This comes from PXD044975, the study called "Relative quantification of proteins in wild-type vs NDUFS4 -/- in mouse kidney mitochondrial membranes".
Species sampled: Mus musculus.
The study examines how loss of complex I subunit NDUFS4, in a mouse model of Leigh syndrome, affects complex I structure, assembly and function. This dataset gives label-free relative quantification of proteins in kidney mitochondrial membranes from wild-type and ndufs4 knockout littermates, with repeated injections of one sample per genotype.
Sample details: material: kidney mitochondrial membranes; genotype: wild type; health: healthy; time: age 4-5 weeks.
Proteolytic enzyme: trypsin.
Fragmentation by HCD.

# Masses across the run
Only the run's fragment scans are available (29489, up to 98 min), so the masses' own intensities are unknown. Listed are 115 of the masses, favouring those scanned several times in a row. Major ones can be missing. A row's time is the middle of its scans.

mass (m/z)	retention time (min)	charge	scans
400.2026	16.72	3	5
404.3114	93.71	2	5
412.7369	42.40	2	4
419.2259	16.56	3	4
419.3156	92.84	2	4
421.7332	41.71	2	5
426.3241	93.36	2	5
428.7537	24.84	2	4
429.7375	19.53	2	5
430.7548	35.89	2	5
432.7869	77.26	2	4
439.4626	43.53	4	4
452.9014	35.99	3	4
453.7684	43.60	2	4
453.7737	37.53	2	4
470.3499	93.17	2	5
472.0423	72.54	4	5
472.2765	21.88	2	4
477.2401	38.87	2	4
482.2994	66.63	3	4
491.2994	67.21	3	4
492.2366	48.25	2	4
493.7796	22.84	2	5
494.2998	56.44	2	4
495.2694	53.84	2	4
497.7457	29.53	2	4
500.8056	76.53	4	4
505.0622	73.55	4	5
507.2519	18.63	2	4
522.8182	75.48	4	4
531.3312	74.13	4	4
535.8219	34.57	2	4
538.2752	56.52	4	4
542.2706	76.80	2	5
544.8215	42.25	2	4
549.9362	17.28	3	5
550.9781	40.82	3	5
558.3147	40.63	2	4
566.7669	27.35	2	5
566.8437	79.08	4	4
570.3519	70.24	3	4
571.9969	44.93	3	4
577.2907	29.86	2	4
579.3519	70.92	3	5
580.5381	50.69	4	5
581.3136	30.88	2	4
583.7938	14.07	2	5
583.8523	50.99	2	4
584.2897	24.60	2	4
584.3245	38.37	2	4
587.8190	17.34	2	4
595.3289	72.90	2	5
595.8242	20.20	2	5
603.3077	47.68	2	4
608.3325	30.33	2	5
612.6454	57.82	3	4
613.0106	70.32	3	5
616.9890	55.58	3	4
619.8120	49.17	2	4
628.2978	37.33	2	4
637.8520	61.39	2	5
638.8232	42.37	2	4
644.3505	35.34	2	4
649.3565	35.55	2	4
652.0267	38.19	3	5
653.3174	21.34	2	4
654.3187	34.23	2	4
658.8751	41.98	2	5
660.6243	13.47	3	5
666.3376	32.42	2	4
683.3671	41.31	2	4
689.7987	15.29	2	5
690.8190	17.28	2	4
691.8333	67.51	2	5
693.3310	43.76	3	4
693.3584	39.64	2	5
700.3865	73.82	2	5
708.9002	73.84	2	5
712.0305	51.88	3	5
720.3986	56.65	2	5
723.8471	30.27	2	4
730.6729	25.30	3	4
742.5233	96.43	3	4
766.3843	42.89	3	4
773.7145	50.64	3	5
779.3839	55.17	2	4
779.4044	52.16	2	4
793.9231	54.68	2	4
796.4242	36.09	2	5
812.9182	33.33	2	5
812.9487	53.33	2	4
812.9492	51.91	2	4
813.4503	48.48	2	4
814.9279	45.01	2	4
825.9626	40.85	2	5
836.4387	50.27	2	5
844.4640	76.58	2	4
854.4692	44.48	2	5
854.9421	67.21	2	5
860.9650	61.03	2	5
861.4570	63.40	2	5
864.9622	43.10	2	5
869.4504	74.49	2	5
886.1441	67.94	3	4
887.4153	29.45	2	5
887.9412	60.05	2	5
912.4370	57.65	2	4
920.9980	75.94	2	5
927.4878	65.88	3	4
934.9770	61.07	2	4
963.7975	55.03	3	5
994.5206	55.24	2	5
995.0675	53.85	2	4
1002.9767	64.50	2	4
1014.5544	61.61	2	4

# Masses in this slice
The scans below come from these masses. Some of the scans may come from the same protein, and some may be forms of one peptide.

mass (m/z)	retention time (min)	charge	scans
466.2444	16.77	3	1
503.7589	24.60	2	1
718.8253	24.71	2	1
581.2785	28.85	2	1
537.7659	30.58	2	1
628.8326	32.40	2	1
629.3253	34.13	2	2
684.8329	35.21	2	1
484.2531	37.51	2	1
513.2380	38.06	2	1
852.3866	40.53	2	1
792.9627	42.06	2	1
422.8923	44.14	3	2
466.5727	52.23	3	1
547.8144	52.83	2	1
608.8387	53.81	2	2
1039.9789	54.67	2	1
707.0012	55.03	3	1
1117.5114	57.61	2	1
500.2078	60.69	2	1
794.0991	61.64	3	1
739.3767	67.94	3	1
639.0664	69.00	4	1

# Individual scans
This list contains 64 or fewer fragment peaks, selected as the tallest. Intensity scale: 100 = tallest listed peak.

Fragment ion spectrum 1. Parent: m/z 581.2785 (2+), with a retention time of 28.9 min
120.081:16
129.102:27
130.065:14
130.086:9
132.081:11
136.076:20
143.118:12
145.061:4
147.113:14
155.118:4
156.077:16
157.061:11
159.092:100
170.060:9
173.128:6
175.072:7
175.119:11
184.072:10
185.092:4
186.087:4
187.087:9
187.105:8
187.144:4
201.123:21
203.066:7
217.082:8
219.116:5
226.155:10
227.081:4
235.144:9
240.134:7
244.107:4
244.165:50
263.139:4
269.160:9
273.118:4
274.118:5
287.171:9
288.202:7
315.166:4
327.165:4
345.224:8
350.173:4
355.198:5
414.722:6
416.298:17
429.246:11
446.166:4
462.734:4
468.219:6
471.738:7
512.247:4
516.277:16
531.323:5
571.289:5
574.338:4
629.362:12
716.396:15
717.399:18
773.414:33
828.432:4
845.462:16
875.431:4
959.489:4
Identified fragments:
129.102: y1-H2O
130.086: y1-NH3
145.061: internal GS
147.113: y1
159.092: immonium W
173.128: internal SL-CO
175.072: a2
186.087: internal GQ
201.123: internal SL
203.066: b2
226.155: y2-H2O
244.107: internal WG
244.165: y2
273.118: internal SGQ
355.198: y3-NH3
429.246: y4
446.166: b4
471.738: y9-NH3(2+)
516.277: y5
629.362: y6
716.396: y7
773.414: y8
959.489: y9
Best candidate: SDWGSLSGQPK - 99%
Source protein: Low-density lipoprotein receptor-related protein 2 (Lrp2, A2ARV4)

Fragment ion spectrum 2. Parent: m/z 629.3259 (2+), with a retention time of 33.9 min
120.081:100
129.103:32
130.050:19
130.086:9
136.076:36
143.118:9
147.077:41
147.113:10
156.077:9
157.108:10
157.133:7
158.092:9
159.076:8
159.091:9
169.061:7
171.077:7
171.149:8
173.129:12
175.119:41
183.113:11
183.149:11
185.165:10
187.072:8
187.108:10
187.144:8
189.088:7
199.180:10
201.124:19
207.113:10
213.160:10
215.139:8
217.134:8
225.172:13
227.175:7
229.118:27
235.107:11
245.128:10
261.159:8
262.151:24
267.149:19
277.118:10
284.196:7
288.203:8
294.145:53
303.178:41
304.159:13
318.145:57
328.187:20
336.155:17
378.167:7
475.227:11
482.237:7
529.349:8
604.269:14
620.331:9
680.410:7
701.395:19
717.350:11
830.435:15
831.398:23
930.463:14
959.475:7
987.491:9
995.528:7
Identified fragments:
157.108: y1-H2O
158.092: y1-NH3
175.119: y1
201.124: a2
229.118: b2
303.178: y2
328.187: b3
475.227: y4
604.269: y5
717.350: y6
831.398: y7
930.463: y8
Best candidate: IDVVNLEGN[+0.9840]QR - 98%
Source protein: Low-density lipoprotein receptor-related protein 2 (Lrp2, A2ARV4)

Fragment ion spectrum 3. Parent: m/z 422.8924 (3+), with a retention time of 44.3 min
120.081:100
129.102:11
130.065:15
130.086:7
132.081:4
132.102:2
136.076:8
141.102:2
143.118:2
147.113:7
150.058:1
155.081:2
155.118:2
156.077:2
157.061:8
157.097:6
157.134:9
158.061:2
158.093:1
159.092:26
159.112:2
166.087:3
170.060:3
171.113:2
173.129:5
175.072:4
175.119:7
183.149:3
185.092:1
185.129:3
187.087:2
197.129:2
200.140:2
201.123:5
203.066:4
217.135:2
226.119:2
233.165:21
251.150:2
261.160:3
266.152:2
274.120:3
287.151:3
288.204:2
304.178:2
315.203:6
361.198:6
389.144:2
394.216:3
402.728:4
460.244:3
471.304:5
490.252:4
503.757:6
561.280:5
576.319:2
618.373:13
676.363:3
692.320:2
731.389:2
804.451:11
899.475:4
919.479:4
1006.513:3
Identified fragments:
120.081: immonium F
129.102: y1-H2O
130.086: y1-NH3
147.113: y1
159.092: immonium W
175.072: internal SD-CO
200.140: y2-H2O
201.123: y2-NH3
203.066: internal SD
233.165: a2
261.160: b2
304.178: internal FR
315.203: y3
389.144: internal SDW
394.216: y6-NH3(2+)
402.728: y6(2+)
460.244: y7(2+)
471.304: y4
503.757: y8(2+)
618.373: y5
804.451: y6
919.479: y7
1006.513: y8
Best candidate: FLSDWFRPAK - 99%
Source protein: Low-density lipoprotein receptor-related protein 2 (Lrp2, A2ARV4)

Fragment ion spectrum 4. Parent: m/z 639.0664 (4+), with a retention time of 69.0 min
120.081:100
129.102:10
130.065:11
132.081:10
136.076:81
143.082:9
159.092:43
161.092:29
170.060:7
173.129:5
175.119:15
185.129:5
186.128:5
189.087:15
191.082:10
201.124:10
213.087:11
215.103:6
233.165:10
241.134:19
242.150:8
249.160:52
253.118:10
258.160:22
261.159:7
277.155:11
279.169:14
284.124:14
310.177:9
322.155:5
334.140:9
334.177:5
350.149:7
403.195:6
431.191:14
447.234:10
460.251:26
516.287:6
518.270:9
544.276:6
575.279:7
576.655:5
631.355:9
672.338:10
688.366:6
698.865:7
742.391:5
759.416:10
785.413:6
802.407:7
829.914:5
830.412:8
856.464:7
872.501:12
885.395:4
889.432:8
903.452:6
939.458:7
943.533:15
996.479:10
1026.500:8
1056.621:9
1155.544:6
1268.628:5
Identified fragments:
120.081: immonium F
136.076: immonium Y
159.092: immonium W
175.119: y1
215.103: internal VD
249.160: a2
277.155: b2
322.155: internal YW-CO
334.140: internal DAF
350.149: internal YW
460.251: y4
575.279: y5
688.366: y6
698.865: y12(2+)
802.407: y7
829.914: y14(2+)
830.412: y14(2+) isotope
889.432: y8
903.452: y15(2+)
996.479: y17(2+)
1026.500: y9
1155.544: y10
1268.628: y11
Best candidate: LYWVDAFFDKIEHSNLDGLDR - 99%
Source protein: Low-density lipoprotein receptor-related protein 2 (Lrp2, A2ARV4)

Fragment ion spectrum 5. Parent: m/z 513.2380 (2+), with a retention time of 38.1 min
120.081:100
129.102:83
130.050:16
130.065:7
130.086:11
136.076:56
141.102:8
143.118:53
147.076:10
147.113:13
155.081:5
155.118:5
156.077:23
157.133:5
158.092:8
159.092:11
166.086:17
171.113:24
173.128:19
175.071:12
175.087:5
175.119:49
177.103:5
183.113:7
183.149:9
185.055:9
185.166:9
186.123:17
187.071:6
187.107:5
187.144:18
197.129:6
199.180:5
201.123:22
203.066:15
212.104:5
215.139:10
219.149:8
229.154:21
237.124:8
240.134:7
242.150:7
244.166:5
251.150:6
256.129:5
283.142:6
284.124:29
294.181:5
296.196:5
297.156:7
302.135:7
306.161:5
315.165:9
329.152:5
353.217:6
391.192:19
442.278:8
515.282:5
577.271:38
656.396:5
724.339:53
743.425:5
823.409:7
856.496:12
Identified fragments:
120.081: immonium F
158.092: y1-NH3
159.092: immonium W
175.071: a2
175.119: y1
185.055: b2-H2O
203.066: b2
284.124: b3-H2O
302.135: b3
391.192: y3
577.271: y4
724.339: y5
823.409: y6
Best candidate: DSVFWTDR - 99%
Source protein: Low-density lipoprotein receptor-related protein 2 (Lrp2, A2ARV4)

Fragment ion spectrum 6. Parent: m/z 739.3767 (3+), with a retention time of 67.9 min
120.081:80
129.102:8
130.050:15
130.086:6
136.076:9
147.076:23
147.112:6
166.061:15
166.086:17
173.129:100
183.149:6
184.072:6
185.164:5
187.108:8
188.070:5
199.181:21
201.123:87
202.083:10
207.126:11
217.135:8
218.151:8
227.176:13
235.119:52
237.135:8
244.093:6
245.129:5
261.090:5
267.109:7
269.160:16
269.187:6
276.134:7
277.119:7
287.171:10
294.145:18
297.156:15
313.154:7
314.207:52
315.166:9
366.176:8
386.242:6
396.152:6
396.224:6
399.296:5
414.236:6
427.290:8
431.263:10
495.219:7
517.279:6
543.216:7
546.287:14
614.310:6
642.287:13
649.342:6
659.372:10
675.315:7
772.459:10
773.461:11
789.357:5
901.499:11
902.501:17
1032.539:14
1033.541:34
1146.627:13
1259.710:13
Identified fragments:
120.081: immonium F
166.086: y1
184.072: b3-H2O
202.083: b3
287.171: a4
297.156: b4-H2O
313.154: y2
315.166: b4
386.242: a5
396.224: b5-H2O
414.236: b5
789.357: y6-H2O
Best candidate: GGSLVPHPFGISLFEEHVFF - 85% / anything else - 15%
Source protein: Low-density lipoprotein receptor-related protein 2 (Lrp2, A2ARV4)

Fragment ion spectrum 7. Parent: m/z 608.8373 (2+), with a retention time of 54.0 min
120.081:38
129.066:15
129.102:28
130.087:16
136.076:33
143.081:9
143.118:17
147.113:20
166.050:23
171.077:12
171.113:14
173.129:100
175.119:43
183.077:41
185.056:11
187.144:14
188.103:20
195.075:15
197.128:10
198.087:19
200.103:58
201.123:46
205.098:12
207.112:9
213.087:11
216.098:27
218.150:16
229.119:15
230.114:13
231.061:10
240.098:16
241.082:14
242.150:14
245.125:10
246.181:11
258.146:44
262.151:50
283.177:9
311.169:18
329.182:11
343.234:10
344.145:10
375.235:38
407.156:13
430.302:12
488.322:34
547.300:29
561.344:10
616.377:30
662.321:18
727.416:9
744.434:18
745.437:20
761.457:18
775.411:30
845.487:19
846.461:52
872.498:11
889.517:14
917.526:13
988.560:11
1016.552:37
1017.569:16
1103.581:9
Identified fragments:
173.129: a2
175.119: y1
201.123: b2
242.150: internal GLA
245.125: y2-NH3
258.146: b3
262.151: y2
547.300: y4
662.321: y5
775.411: y6
1016.552: y9
Best candidate: SLGLALDWVSR - 99%
Source protein: Low-density lipoprotein receptor-related protein 2 (Lrp2, A2ARV4)

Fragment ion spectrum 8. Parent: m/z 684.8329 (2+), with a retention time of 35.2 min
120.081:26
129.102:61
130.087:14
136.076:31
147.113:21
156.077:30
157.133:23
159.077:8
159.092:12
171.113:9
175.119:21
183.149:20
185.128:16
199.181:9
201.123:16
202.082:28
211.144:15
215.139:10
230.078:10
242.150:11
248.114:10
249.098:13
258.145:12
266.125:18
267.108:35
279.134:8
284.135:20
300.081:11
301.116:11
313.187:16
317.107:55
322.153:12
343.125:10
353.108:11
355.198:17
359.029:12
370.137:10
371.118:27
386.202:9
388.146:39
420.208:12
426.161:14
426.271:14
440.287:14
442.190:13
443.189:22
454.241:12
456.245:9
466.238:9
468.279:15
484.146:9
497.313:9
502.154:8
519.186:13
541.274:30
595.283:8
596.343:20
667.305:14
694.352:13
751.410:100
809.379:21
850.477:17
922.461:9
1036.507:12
Identified fragments:
156.077: y1
202.082: b2
258.145: internal ISG
266.125: y2-H2O
267.108: y2-NH3
284.135: y2
300.081: b3-NH3
301.116: internal NDA
317.107: b3
355.198: internal PISG
370.137: b4-H2O
371.118: b4-NH3
386.202: internal SGIQ
388.146: b4
454.241: y4
468.279: internal PISGI
519.186: b5
541.274: y5
596.343: internal PISGIQ
751.410: y7
850.477: y8
Best candidate: SNDAMVPISGIQH - 99%
Source protein: Low-density lipoprotein receptor-related protein 2 (Lrp2, A2ARV4)

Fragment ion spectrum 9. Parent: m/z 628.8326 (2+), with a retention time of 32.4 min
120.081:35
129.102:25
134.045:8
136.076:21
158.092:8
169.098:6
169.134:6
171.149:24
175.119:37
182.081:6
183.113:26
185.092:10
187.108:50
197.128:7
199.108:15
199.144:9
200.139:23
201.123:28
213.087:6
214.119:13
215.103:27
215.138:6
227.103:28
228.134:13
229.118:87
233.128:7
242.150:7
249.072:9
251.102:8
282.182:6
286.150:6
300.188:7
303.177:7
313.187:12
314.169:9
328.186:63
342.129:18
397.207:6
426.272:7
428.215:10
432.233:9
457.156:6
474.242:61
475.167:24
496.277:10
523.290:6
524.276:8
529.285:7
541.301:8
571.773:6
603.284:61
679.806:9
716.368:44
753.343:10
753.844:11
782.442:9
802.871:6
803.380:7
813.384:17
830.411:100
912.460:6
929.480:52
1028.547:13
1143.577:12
Relative to scan 2, the neutral mass is about 0.99 Da lighter. Shared peaks include scan 2's b2, b3, y1 and y2. Moved by the same mass: scan 2's y4 to 474.242, y5 to 603.284, y6 to 716.368, y7 to 830.411, y8 to 929.480.
Identified fragments:
158.092: y1-NH3
171.149: internal VV-CO
175.119: y1
187.108: internal DV-CO
199.144: internal VV
200.139: internal NL-CO
201.123: a2
214.119: internal VN
215.103: internal DV
228.134: internal NL
229.118: b2
286.150: y2-NH3
300.188: a3
303.177: y2
313.187: internal VVN
314.169: internal DVV
328.186: b3
426.272: internal VVNL
428.215: internal DVVN
474.242: y4
523.290: b5-H2O
524.276: b5-NH3
541.301: b5
603.284: y5
716.368: y6
813.384: y7-NH3
830.411: y7
912.460: y8-NH3
929.480: y8
1028.547: y9
1143.577: y10
Best candidate: IDVVNLEGNQR - 99%
Source protein: Low-density lipoprotein receptor-related protein 2 (Lrp2, A2ARV4)

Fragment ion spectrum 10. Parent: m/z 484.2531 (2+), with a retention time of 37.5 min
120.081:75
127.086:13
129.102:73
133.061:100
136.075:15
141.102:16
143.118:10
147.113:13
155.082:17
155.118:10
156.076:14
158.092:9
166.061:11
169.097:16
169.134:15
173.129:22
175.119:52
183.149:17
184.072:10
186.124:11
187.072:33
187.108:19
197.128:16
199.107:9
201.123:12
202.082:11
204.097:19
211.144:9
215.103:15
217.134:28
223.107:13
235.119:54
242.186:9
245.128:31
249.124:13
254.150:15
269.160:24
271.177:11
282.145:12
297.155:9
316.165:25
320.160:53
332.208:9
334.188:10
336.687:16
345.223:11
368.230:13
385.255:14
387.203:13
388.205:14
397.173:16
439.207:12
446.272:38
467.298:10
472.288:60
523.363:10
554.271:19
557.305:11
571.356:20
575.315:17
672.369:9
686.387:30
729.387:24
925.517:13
Identified fragments:
120.081: immonium F
184.072: b3-H2O
202.082: b3
223.107: y2
297.155: b4-H2O
320.160: y3
439.207: y4-H2O
554.271: y5
Best candidate: GGSLVPHPFG - 70% / anything else - 30%
Source protein: Low-density lipoprotein receptor-related protein 2 (Lrp2, A2ARV4), if the peptide is right

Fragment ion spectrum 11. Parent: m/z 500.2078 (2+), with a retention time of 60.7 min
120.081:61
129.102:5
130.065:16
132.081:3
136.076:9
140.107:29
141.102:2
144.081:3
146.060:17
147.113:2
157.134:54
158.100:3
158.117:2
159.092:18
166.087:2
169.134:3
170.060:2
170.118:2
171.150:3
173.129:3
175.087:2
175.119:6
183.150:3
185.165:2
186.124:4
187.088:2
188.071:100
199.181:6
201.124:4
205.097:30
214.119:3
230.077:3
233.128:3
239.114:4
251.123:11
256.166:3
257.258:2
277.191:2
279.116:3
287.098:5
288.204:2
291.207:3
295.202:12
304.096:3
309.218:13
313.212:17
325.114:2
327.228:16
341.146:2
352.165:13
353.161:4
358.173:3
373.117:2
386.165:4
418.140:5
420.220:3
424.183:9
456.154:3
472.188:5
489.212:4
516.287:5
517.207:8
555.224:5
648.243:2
Identified fragments:
120.081: immonium F
159.092: immonium W
187.088: y1-H2O
205.097: y1
287.098: internal GDN
304.096: b3
352.165: y2
386.165: internal GDNV
418.140: b4
489.212: a5
517.207: b5
648.243: b6
Best candidate: MGDNVMFW - 80% / anything else - 20%
Source protein: Low-density lipoprotein receptor-related protein 2 (Lrp2, A2ARV4), if the peptide is right

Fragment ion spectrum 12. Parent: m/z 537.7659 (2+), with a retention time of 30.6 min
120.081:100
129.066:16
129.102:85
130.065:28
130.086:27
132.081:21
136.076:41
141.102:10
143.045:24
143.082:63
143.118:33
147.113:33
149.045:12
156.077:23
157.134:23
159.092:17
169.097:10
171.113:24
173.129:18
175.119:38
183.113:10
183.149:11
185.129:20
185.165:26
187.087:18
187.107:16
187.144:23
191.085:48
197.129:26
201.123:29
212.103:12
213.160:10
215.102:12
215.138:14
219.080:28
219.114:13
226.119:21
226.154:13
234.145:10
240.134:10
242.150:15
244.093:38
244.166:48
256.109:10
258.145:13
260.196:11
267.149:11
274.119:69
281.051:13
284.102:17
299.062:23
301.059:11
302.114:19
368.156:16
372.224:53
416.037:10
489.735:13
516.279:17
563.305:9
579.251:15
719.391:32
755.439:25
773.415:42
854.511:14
Compared with scan 1, this peptide measures about 87.03 Da lighter. Shared peaks include scan 1's y1, y2, y5 and y8.
Identified fragments:
129.102: y1-H2O
130.086: y1-NH3
147.113: y1
159.092: immonium W
226.154: y2-H2O
240.134: internal GSL-H2O
244.166: y2
258.145: internal GSL
274.119: a2
284.102: b2-H2O
302.114: b2
372.224: y3
516.279: y5
773.415: y8
Best candidate: DWGSLSGQPK - 99%
Source protein: Low-density lipoprotein receptor-related protein 2 (Lrp2, A2ARV4)

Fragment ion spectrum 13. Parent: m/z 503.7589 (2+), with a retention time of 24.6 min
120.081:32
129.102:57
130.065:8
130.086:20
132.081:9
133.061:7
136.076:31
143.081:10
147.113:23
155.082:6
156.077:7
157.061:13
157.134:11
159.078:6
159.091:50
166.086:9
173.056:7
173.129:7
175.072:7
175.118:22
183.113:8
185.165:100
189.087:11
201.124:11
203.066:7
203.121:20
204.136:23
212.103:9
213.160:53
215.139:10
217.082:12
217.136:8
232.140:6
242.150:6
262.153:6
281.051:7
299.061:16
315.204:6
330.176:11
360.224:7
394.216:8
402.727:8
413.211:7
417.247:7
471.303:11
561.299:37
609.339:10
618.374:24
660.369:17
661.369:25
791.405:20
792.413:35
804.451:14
Compared with scan 3, this peptide measures about 260.15 Da lighter. Recurring here: scan 3's y1, y3, y4, y5, y6 and y6(2+).
Identified fragments:
120.081: immonium F
129.102: y1-H2O
130.086: y1-NH3
147.113: y1
159.091: immonium W
175.072: a2
201.124: y2-NH3
203.066: b2
315.204: y3
394.216: y6-NH3(2+)
402.727: y6(2+)
471.303: y4
618.374: y5
804.451: y6
Best candidate: SDWFRPAK - 99%
Source protein: Low-density lipoprotein receptor-related protein 2 (Lrp2, A2ARV4)

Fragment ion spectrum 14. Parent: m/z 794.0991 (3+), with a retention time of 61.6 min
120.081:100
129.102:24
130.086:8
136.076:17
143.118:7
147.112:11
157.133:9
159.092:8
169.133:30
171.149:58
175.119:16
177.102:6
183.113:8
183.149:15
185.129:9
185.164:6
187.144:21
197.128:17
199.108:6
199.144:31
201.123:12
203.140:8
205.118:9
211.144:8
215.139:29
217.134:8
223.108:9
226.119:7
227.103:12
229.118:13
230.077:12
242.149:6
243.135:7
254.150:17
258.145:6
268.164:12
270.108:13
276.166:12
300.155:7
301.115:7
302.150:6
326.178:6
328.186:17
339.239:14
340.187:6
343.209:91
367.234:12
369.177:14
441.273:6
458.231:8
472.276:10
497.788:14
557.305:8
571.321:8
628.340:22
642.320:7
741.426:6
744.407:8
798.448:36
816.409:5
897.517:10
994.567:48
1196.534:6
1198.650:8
Identified fragments:
120.081: immonium F
157.133: internal IA-CO
175.119: y1
183.149: internal PL-CO
185.129: internal IA
187.144: a2
197.128: b2-H2O
199.108: internal TP
211.144: internal PL
215.139: b2
230.077: internal ND
242.149: internal GIA
254.150: internal PVG
268.164: internal PLG
302.150: internal GFP
326.178: y3-NH3
343.209: y3
367.234: internal PLGV
458.231: y4
497.788: y10(2+)
557.305: y5
571.321: y11(2+)
628.340: y6
741.426: y7
798.448: y8
816.409: b8
897.517: y9
994.567: y10
1198.650: y12
Best candidate: TLITNDGTPLGVGFPVGIAVDPAR - 99%
Source protein: Low-density lipoprotein receptor-related protein 2 (Lrp2, A2ARV4)

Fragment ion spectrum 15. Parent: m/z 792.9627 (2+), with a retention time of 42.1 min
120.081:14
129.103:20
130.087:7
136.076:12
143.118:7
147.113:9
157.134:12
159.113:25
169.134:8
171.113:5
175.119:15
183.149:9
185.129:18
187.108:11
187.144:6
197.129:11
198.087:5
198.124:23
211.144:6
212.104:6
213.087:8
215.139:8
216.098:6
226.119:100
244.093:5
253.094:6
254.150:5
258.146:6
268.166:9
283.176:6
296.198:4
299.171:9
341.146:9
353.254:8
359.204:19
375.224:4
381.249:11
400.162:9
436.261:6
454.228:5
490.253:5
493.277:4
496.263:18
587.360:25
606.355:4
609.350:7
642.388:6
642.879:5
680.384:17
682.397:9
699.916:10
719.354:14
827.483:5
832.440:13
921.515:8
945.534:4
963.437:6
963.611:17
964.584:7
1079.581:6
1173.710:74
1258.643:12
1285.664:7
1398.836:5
Identified fragments:
159.113: a2
175.119: y1
187.108: b2
268.166: internal PLG
359.204: y3
381.249: internal PLGI
493.277: internal PQPLG
496.263: y4
587.360: y11(2+)
609.350: y5
642.388: y12-H2O(2+)
642.879: y12-NH3(2+)
680.384: y6
699.916: y13(2+)
1173.710: y11
Best candidate: SVPQPLGIIAIHPSR - 99%
Source protein: Low-density lipoprotein receptor-related protein 2 (Lrp2, A2ARV4)

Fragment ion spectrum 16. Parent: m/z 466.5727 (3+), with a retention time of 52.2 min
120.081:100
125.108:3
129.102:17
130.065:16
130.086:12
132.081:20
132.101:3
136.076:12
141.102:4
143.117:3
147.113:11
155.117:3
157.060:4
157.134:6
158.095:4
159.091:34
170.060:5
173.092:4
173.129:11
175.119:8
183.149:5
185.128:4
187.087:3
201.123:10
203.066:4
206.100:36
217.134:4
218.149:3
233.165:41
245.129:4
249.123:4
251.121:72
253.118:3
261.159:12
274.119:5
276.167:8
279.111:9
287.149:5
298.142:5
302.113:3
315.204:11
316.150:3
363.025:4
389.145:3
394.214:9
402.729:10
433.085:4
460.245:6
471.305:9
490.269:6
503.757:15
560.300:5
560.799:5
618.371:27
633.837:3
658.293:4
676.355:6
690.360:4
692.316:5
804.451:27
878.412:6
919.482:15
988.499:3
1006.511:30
Against scan 3, this peptide measures about 131.04 Da heavier. The peaks in common include scan 3's y4, y5, y6, y6(2+), y7, y7(2+), y8 and y8(2+).
Identified fragments:
120.081: immonium F
129.102: y1-H2O
130.086: y1-NH3
147.113: y1
159.091: immonium W
201.123: y2-NH3
203.066: internal SD
218.149: y2
233.165: internal FL-CO
251.121: a2
261.159: internal FL
274.119: internal DW-CO
279.111: b2
298.142: internal LSD-H2O
302.113: internal DW
315.204: y3
316.150: internal LSD
389.145: internal SDW
394.214: y6-NH3(2+)
402.729: y6(2+)
460.245: y7(2+)
471.305: y4
503.757: y8(2+)
560.300: y9(2+)
560.799: y9(2+) isotope
618.371: y5
633.837: y10(2+)
804.451: y6
919.482: y7
988.499: y8-H2O
1006.511: y8
Best candidate: MFLSDWFRPAK - 99%
Source protein: Low-density lipoprotein receptor-related protein 2 (Lrp2, A2ARV4)

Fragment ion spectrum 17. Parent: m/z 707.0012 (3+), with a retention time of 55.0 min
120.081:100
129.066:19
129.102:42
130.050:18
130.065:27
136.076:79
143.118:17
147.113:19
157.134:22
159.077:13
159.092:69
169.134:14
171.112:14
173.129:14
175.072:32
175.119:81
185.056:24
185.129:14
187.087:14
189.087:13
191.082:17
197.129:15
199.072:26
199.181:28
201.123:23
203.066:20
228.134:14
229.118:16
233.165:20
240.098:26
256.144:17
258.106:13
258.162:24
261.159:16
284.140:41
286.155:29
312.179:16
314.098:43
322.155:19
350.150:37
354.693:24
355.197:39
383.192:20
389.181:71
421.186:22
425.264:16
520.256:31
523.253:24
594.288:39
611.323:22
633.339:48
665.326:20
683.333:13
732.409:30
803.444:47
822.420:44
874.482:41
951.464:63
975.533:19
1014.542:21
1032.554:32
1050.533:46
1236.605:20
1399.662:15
Identified fragments:
120.081: immonium F
136.076: immonium Y
159.092: immonium W
175.072: a2
175.119: y1
185.056: b2-H2O
201.123: internal VE-CO
203.066: b2
229.118: internal VE
233.165: internal FI-CO
240.098: internal EQ-H2O
258.106: internal EQ
258.162: internal WV-CO
261.159: internal FI
286.155: internal WV
312.179: y2
314.098: b3-H2O
322.155: internal YW-CO
350.150: internal YW
354.693: y6(2+)
425.264: y3
611.323: y5
822.420: y7
951.464: y8
1050.533: y9
1236.605: y10
1399.662: y11
Best candidate: DSEQFIYWVENPGEIHR - 99%
Source protein: Low-density lipoprotein receptor-related protein 2 (Lrp2, A2ARV4)

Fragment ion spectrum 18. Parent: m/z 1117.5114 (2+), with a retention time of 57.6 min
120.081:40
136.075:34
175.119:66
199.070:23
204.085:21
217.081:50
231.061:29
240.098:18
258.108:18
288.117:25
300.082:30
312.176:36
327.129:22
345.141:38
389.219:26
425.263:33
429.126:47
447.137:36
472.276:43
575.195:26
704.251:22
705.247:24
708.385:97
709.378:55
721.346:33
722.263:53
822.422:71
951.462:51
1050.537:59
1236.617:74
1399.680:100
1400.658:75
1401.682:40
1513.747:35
Compared with scan 17, this peptide measures about 115.03 Da heavier. Shared peaks include scan 17's y1, y2, y3, y7, y8, y9, y10 and y11.
Identified fragments:
120.081: immonium F
136.075: immonium Y
175.119: y1
199.070: internal SE-H2O
217.081: internal SE
231.061: b2
240.098: internal EQ-H2O
258.108: internal EQ
300.082: b3-H2O
312.176: y2
327.129: internal SEQ-H2O
345.141: internal SEQ
389.219: internal QFI
425.263: y3
429.126: b4-H2O
447.137: b4
575.195: b5
704.251: b6-H2O
705.247: b6-NH3
708.385: y6
722.263: b6
822.422: y7
951.462: y8
1050.537: y9
1236.617: y10
1399.680: y11
Best candidate: DDSEQFIYWVENPGEIHR - 99%
Source protein: Low-density lipoprotein receptor-related protein 2 (Lrp2, A2ARV4)

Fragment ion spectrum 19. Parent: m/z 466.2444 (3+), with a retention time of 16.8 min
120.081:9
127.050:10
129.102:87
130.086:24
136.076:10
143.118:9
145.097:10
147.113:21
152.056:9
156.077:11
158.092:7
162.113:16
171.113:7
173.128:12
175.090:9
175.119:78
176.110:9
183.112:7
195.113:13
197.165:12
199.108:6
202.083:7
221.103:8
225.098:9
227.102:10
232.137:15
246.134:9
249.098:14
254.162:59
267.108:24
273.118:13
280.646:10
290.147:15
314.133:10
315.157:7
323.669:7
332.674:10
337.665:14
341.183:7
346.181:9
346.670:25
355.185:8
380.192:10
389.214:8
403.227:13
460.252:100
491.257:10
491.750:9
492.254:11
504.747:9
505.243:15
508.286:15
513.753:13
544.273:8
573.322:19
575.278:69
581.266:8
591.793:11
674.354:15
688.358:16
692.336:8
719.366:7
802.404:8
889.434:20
Against scan 4, this peptide measures about 1156.53 Da lighter. Recurring here: that scan's y1, y4, y5, y6, y7 and y8.
Identified fragments:
143.118: internal GL-CO
158.092: y1-NH3
171.113: internal GL
175.119: y1
202.083: internal SN
225.098: internal HS
246.134: b4-NH3(2+)
249.098: internal EH-H2O
267.108: internal EH
273.118: y2-NH3
290.147: y2
346.181: b6-H2O(2+)
346.670: b6-NH3(2+)
355.185: b6(2+)
380.192: internal IEH
403.227: y3
460.252: y4
491.257: b4-NH3
504.747: y9-H2O(2+)
505.243: y9-NH3(2+)
508.286: b4
513.753: y9(2+)
575.278: y5
688.358: y6
692.336: b6-NH3
802.404: y7
889.434: y8
Best candidate: KIEHSNLDGLDR - 99%
Source protein: Low-density lipoprotein receptor-related protein 2 (Lrp2, A2ARV4)

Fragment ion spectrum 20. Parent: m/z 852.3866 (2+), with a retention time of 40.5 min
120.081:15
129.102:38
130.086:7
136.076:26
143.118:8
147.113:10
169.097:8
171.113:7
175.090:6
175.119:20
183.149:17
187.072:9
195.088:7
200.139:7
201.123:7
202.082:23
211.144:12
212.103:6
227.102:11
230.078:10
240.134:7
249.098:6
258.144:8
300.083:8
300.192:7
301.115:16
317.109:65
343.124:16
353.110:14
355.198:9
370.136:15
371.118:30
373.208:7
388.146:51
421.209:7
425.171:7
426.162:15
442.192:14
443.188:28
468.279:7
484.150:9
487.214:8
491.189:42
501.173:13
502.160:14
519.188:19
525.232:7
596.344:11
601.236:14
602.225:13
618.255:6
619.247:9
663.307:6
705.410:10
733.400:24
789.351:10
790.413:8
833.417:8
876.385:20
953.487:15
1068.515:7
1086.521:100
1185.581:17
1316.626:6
Compared with scan 8, the neutral mass is about 335.11 Da heavier. Recurring here: scan 8's b2, b3, b4 and b5. Moved by the same mass: scan 8's y1 to 491.189 (y4 here), y2 to 619.247 (y5 here), y4 to 789.351 (y7 here), y5 to 876.385 (y8 here), y7 to 1086.521 (y10 here).
Identified fragments:
136.076: immonium Y
143.118: internal GI-CO
171.113: internal GI
183.149: internal PI-CO
187.072: internal DA
195.088: internal HG
201.123: internal IS
202.082: b2
211.144: internal PI
230.078: internal ND
240.134: internal ISG-H2O
258.144: internal ISG
300.083: b3-NH3
301.115: internal NDA
317.109: b3
355.198: internal PISG
370.136: b4-H2O
371.118: b4-NH3
388.146: b4
468.279: internal PISGI
491.189: y4
501.173: b5-H2O
502.160: b5-NH3
519.188: b5
596.344: internal PISGIQ
602.225: y5-NH3
618.255: b6
619.247: y5
789.351: y7
876.385: y8
1086.521: y10
1185.581: y11
1316.626: y12
Best candidate: SNDAMVPISGIQHGYD - 99%
Source protein: Low-density lipoprotein receptor-related protein 2 (Lrp2, A2ARV4)

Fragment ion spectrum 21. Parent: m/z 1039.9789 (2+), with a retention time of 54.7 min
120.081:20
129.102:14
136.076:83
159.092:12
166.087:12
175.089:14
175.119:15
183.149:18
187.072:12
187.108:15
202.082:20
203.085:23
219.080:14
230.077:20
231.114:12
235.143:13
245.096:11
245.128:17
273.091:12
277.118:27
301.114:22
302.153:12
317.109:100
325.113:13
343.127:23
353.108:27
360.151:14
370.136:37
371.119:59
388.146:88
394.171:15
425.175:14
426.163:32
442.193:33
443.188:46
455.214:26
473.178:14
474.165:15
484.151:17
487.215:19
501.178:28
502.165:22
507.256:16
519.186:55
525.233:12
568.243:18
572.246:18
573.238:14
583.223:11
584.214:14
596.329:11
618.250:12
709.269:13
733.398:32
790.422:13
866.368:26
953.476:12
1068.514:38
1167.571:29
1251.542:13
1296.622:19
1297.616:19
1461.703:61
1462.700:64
Against scan 20, the neutral mass is about 375.18 Da heavier. Recurring here: that scan's b2, b3, b4, b5 and b6. Moved by the same mass: scan 20's y4 to 866.368 (y7 here), y10 to 1461.703 (y13 here).
Identified fragments:
120.081: immonium F
136.076: immonium Y
166.087: y1
175.089: internal AM-CO
187.072: internal DA
202.082: b2
203.085: internal AM
230.077: internal ND
231.114: internal MV
277.118: y2-H2O
301.114: internal NDA
302.153: internal AMV
317.109: b3
360.151: a4
370.136: b4-H2O
371.119: b4-NH3
388.146: b4
473.178: internal HGYD
501.178: b5-H2O
502.165: b5-NH3
519.186: b5
618.250: b6
866.368: y7
1461.703: y13
1462.700: y13 isotope
Best candidate: SNDAMVPISGIQHGYDVEF - 90%
Source protein: Low-density lipoprotein receptor-related protein 2 (Lrp2, A2ARV4)

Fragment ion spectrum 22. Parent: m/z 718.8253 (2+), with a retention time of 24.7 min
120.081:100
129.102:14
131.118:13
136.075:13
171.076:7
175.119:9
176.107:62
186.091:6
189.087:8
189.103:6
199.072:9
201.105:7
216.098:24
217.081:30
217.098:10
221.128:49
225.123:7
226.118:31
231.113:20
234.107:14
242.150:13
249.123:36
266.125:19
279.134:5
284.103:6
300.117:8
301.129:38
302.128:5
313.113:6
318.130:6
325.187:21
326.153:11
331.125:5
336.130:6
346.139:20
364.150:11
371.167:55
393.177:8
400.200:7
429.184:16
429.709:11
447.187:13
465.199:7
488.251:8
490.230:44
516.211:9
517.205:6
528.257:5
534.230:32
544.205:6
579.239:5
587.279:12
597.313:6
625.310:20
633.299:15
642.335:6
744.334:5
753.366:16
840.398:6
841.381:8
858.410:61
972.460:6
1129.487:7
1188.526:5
Identified fragments:
120.081: immonium F
136.075: immonium Y
216.098: y2-H2O
217.081: y2-NH3
221.128: a2
226.118: internal PQ
231.113: b2-H2O
234.107: y2
249.123: b2
266.125: internal HQ
300.117: internal TDT-H2O
301.129: internal YH
313.113: internal DTN-H2O
318.130: internal TDT
325.187: internal PQV
331.125: internal DTN
346.139: b3-H2O
364.150: b3
371.167: y3
400.200: internal VYH
429.184: internal YHQ
429.709: y7(2+)
447.187: b4-H2O
465.199: b4
488.251: internal PQVY
517.205: y4-NH3
528.257: internal QVYH
534.230: y4
579.239: b5
625.310: internal PQVYH
633.299: y5
744.334: y6-NH3
753.366: internal PQVYHQ
840.398: y7-H2O
841.381: y7-NH3
858.410: y7
972.460: y8
1188.526: y10
Best candidate: FTDTNPQVYHQS - 99%
Source protein: Low-density lipoprotein receptor-related protein 2 (Lrp2, A2ARV4)

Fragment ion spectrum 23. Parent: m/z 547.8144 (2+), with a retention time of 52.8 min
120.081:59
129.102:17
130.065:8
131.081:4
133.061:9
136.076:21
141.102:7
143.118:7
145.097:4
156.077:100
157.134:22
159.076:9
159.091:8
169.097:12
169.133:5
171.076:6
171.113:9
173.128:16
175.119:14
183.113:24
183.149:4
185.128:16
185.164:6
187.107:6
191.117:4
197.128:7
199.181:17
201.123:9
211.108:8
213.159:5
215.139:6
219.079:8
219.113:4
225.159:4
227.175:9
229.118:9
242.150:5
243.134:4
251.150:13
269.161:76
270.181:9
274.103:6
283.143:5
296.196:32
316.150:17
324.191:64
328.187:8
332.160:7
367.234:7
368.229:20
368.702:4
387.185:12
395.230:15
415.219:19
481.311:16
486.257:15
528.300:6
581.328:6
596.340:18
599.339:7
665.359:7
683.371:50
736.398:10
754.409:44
Identified fragments:
131.081: internal AS-CO
156.077: y1
157.134: internal IA-CO
159.076: internal AS
185.128: internal IA
185.164: internal VI-CO
201.123: internal DL-CO
211.108: b2-NH3
213.159: internal VI
229.118: internal DL
251.150: y2-H2O
269.161: y2
274.103: internal ASD
316.150: internal SDL
324.191: b3-NH3
328.187: internal DLV
368.229: y3
368.702: y7-H2O(2+)
387.185: internal IASD
395.230: b4-NH3
415.219: internal SDLV
481.311: y4
596.340: y5
665.359: y6-H2O
683.371: y6
736.398: y7-H2O
754.409: y7
Best candidate: QVIASDLVLH - 99%
Source protein: Low-density lipoprotein receptor-related protein 2 (Lrp2, A2ARV4)

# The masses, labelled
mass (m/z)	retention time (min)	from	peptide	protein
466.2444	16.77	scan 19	KIEHSNLDGLDR	Lrp2
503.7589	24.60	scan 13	SDWFRPAK	Lrp2
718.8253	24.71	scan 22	FTDTNPQVYHQS	Lrp2
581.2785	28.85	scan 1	SDWGSLSGQPK	Lrp2
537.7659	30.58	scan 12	DWGSLSGQPK	Lrp2
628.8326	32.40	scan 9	IDVVNLEGNQR	Lrp2
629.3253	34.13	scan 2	IDVVNLEGN[+0.9840]QR	Lrp2
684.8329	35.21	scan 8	SNDAMVPISGIQH	Lrp2
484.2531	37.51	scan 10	GGSLVPHPFG (uncertain)	Lrp2, if the peptide is right
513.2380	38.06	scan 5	DSVFWTDR	Lrp2
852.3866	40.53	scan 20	SNDAMVPISGIQHGYD	Lrp2
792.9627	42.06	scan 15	SVPQPLGIIAIHPSR	Lrp2
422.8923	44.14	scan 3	FLSDWFRPAK	Lrp2
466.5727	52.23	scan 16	MFLSDWFRPAK	Lrp2
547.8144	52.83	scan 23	QVIASDLVLH	Lrp2
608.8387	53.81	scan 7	SLGLALDWVSR	Lrp2
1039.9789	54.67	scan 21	SNDAMVPISGIQHGYDVEF	Lrp2
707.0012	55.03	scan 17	DSEQFIYWVENPGEIHR	Lrp2
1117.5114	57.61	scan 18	DDSEQFIYWVENPGEIHR	Lrp2
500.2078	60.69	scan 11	MGDNVMFW (uncertain)	Lrp2, if the peptide is right
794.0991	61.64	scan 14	TLITNDGTPLGVGFPVGIAVDPAR	Lrp2
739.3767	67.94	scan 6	GGSLVPHPFGISLFEEHVFF	Lrp2
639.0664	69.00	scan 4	LYWVDAFFDKIEHSNLDGLDR	Lrp2

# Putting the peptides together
- Scans 1, 2, 3, 4, 5, 6, 7, 8, 9, 12, 13, 14, 15, 16, 17, 18, 19, 20, 21, 22 and 23: 20 peptides of Low-density lipoprotein receptor-related protein 2 (Lrp2, A2ARV4). These scans cover residues 490-500, 526-536, 596-615, 629-640, 839-849, 883-903, 1635-1644, 1654-1661, 1683-1697, 1768-1804, 1824-1834 and 1860-1883 of its 4660 residues. Scans 10 and 11 may belong here too.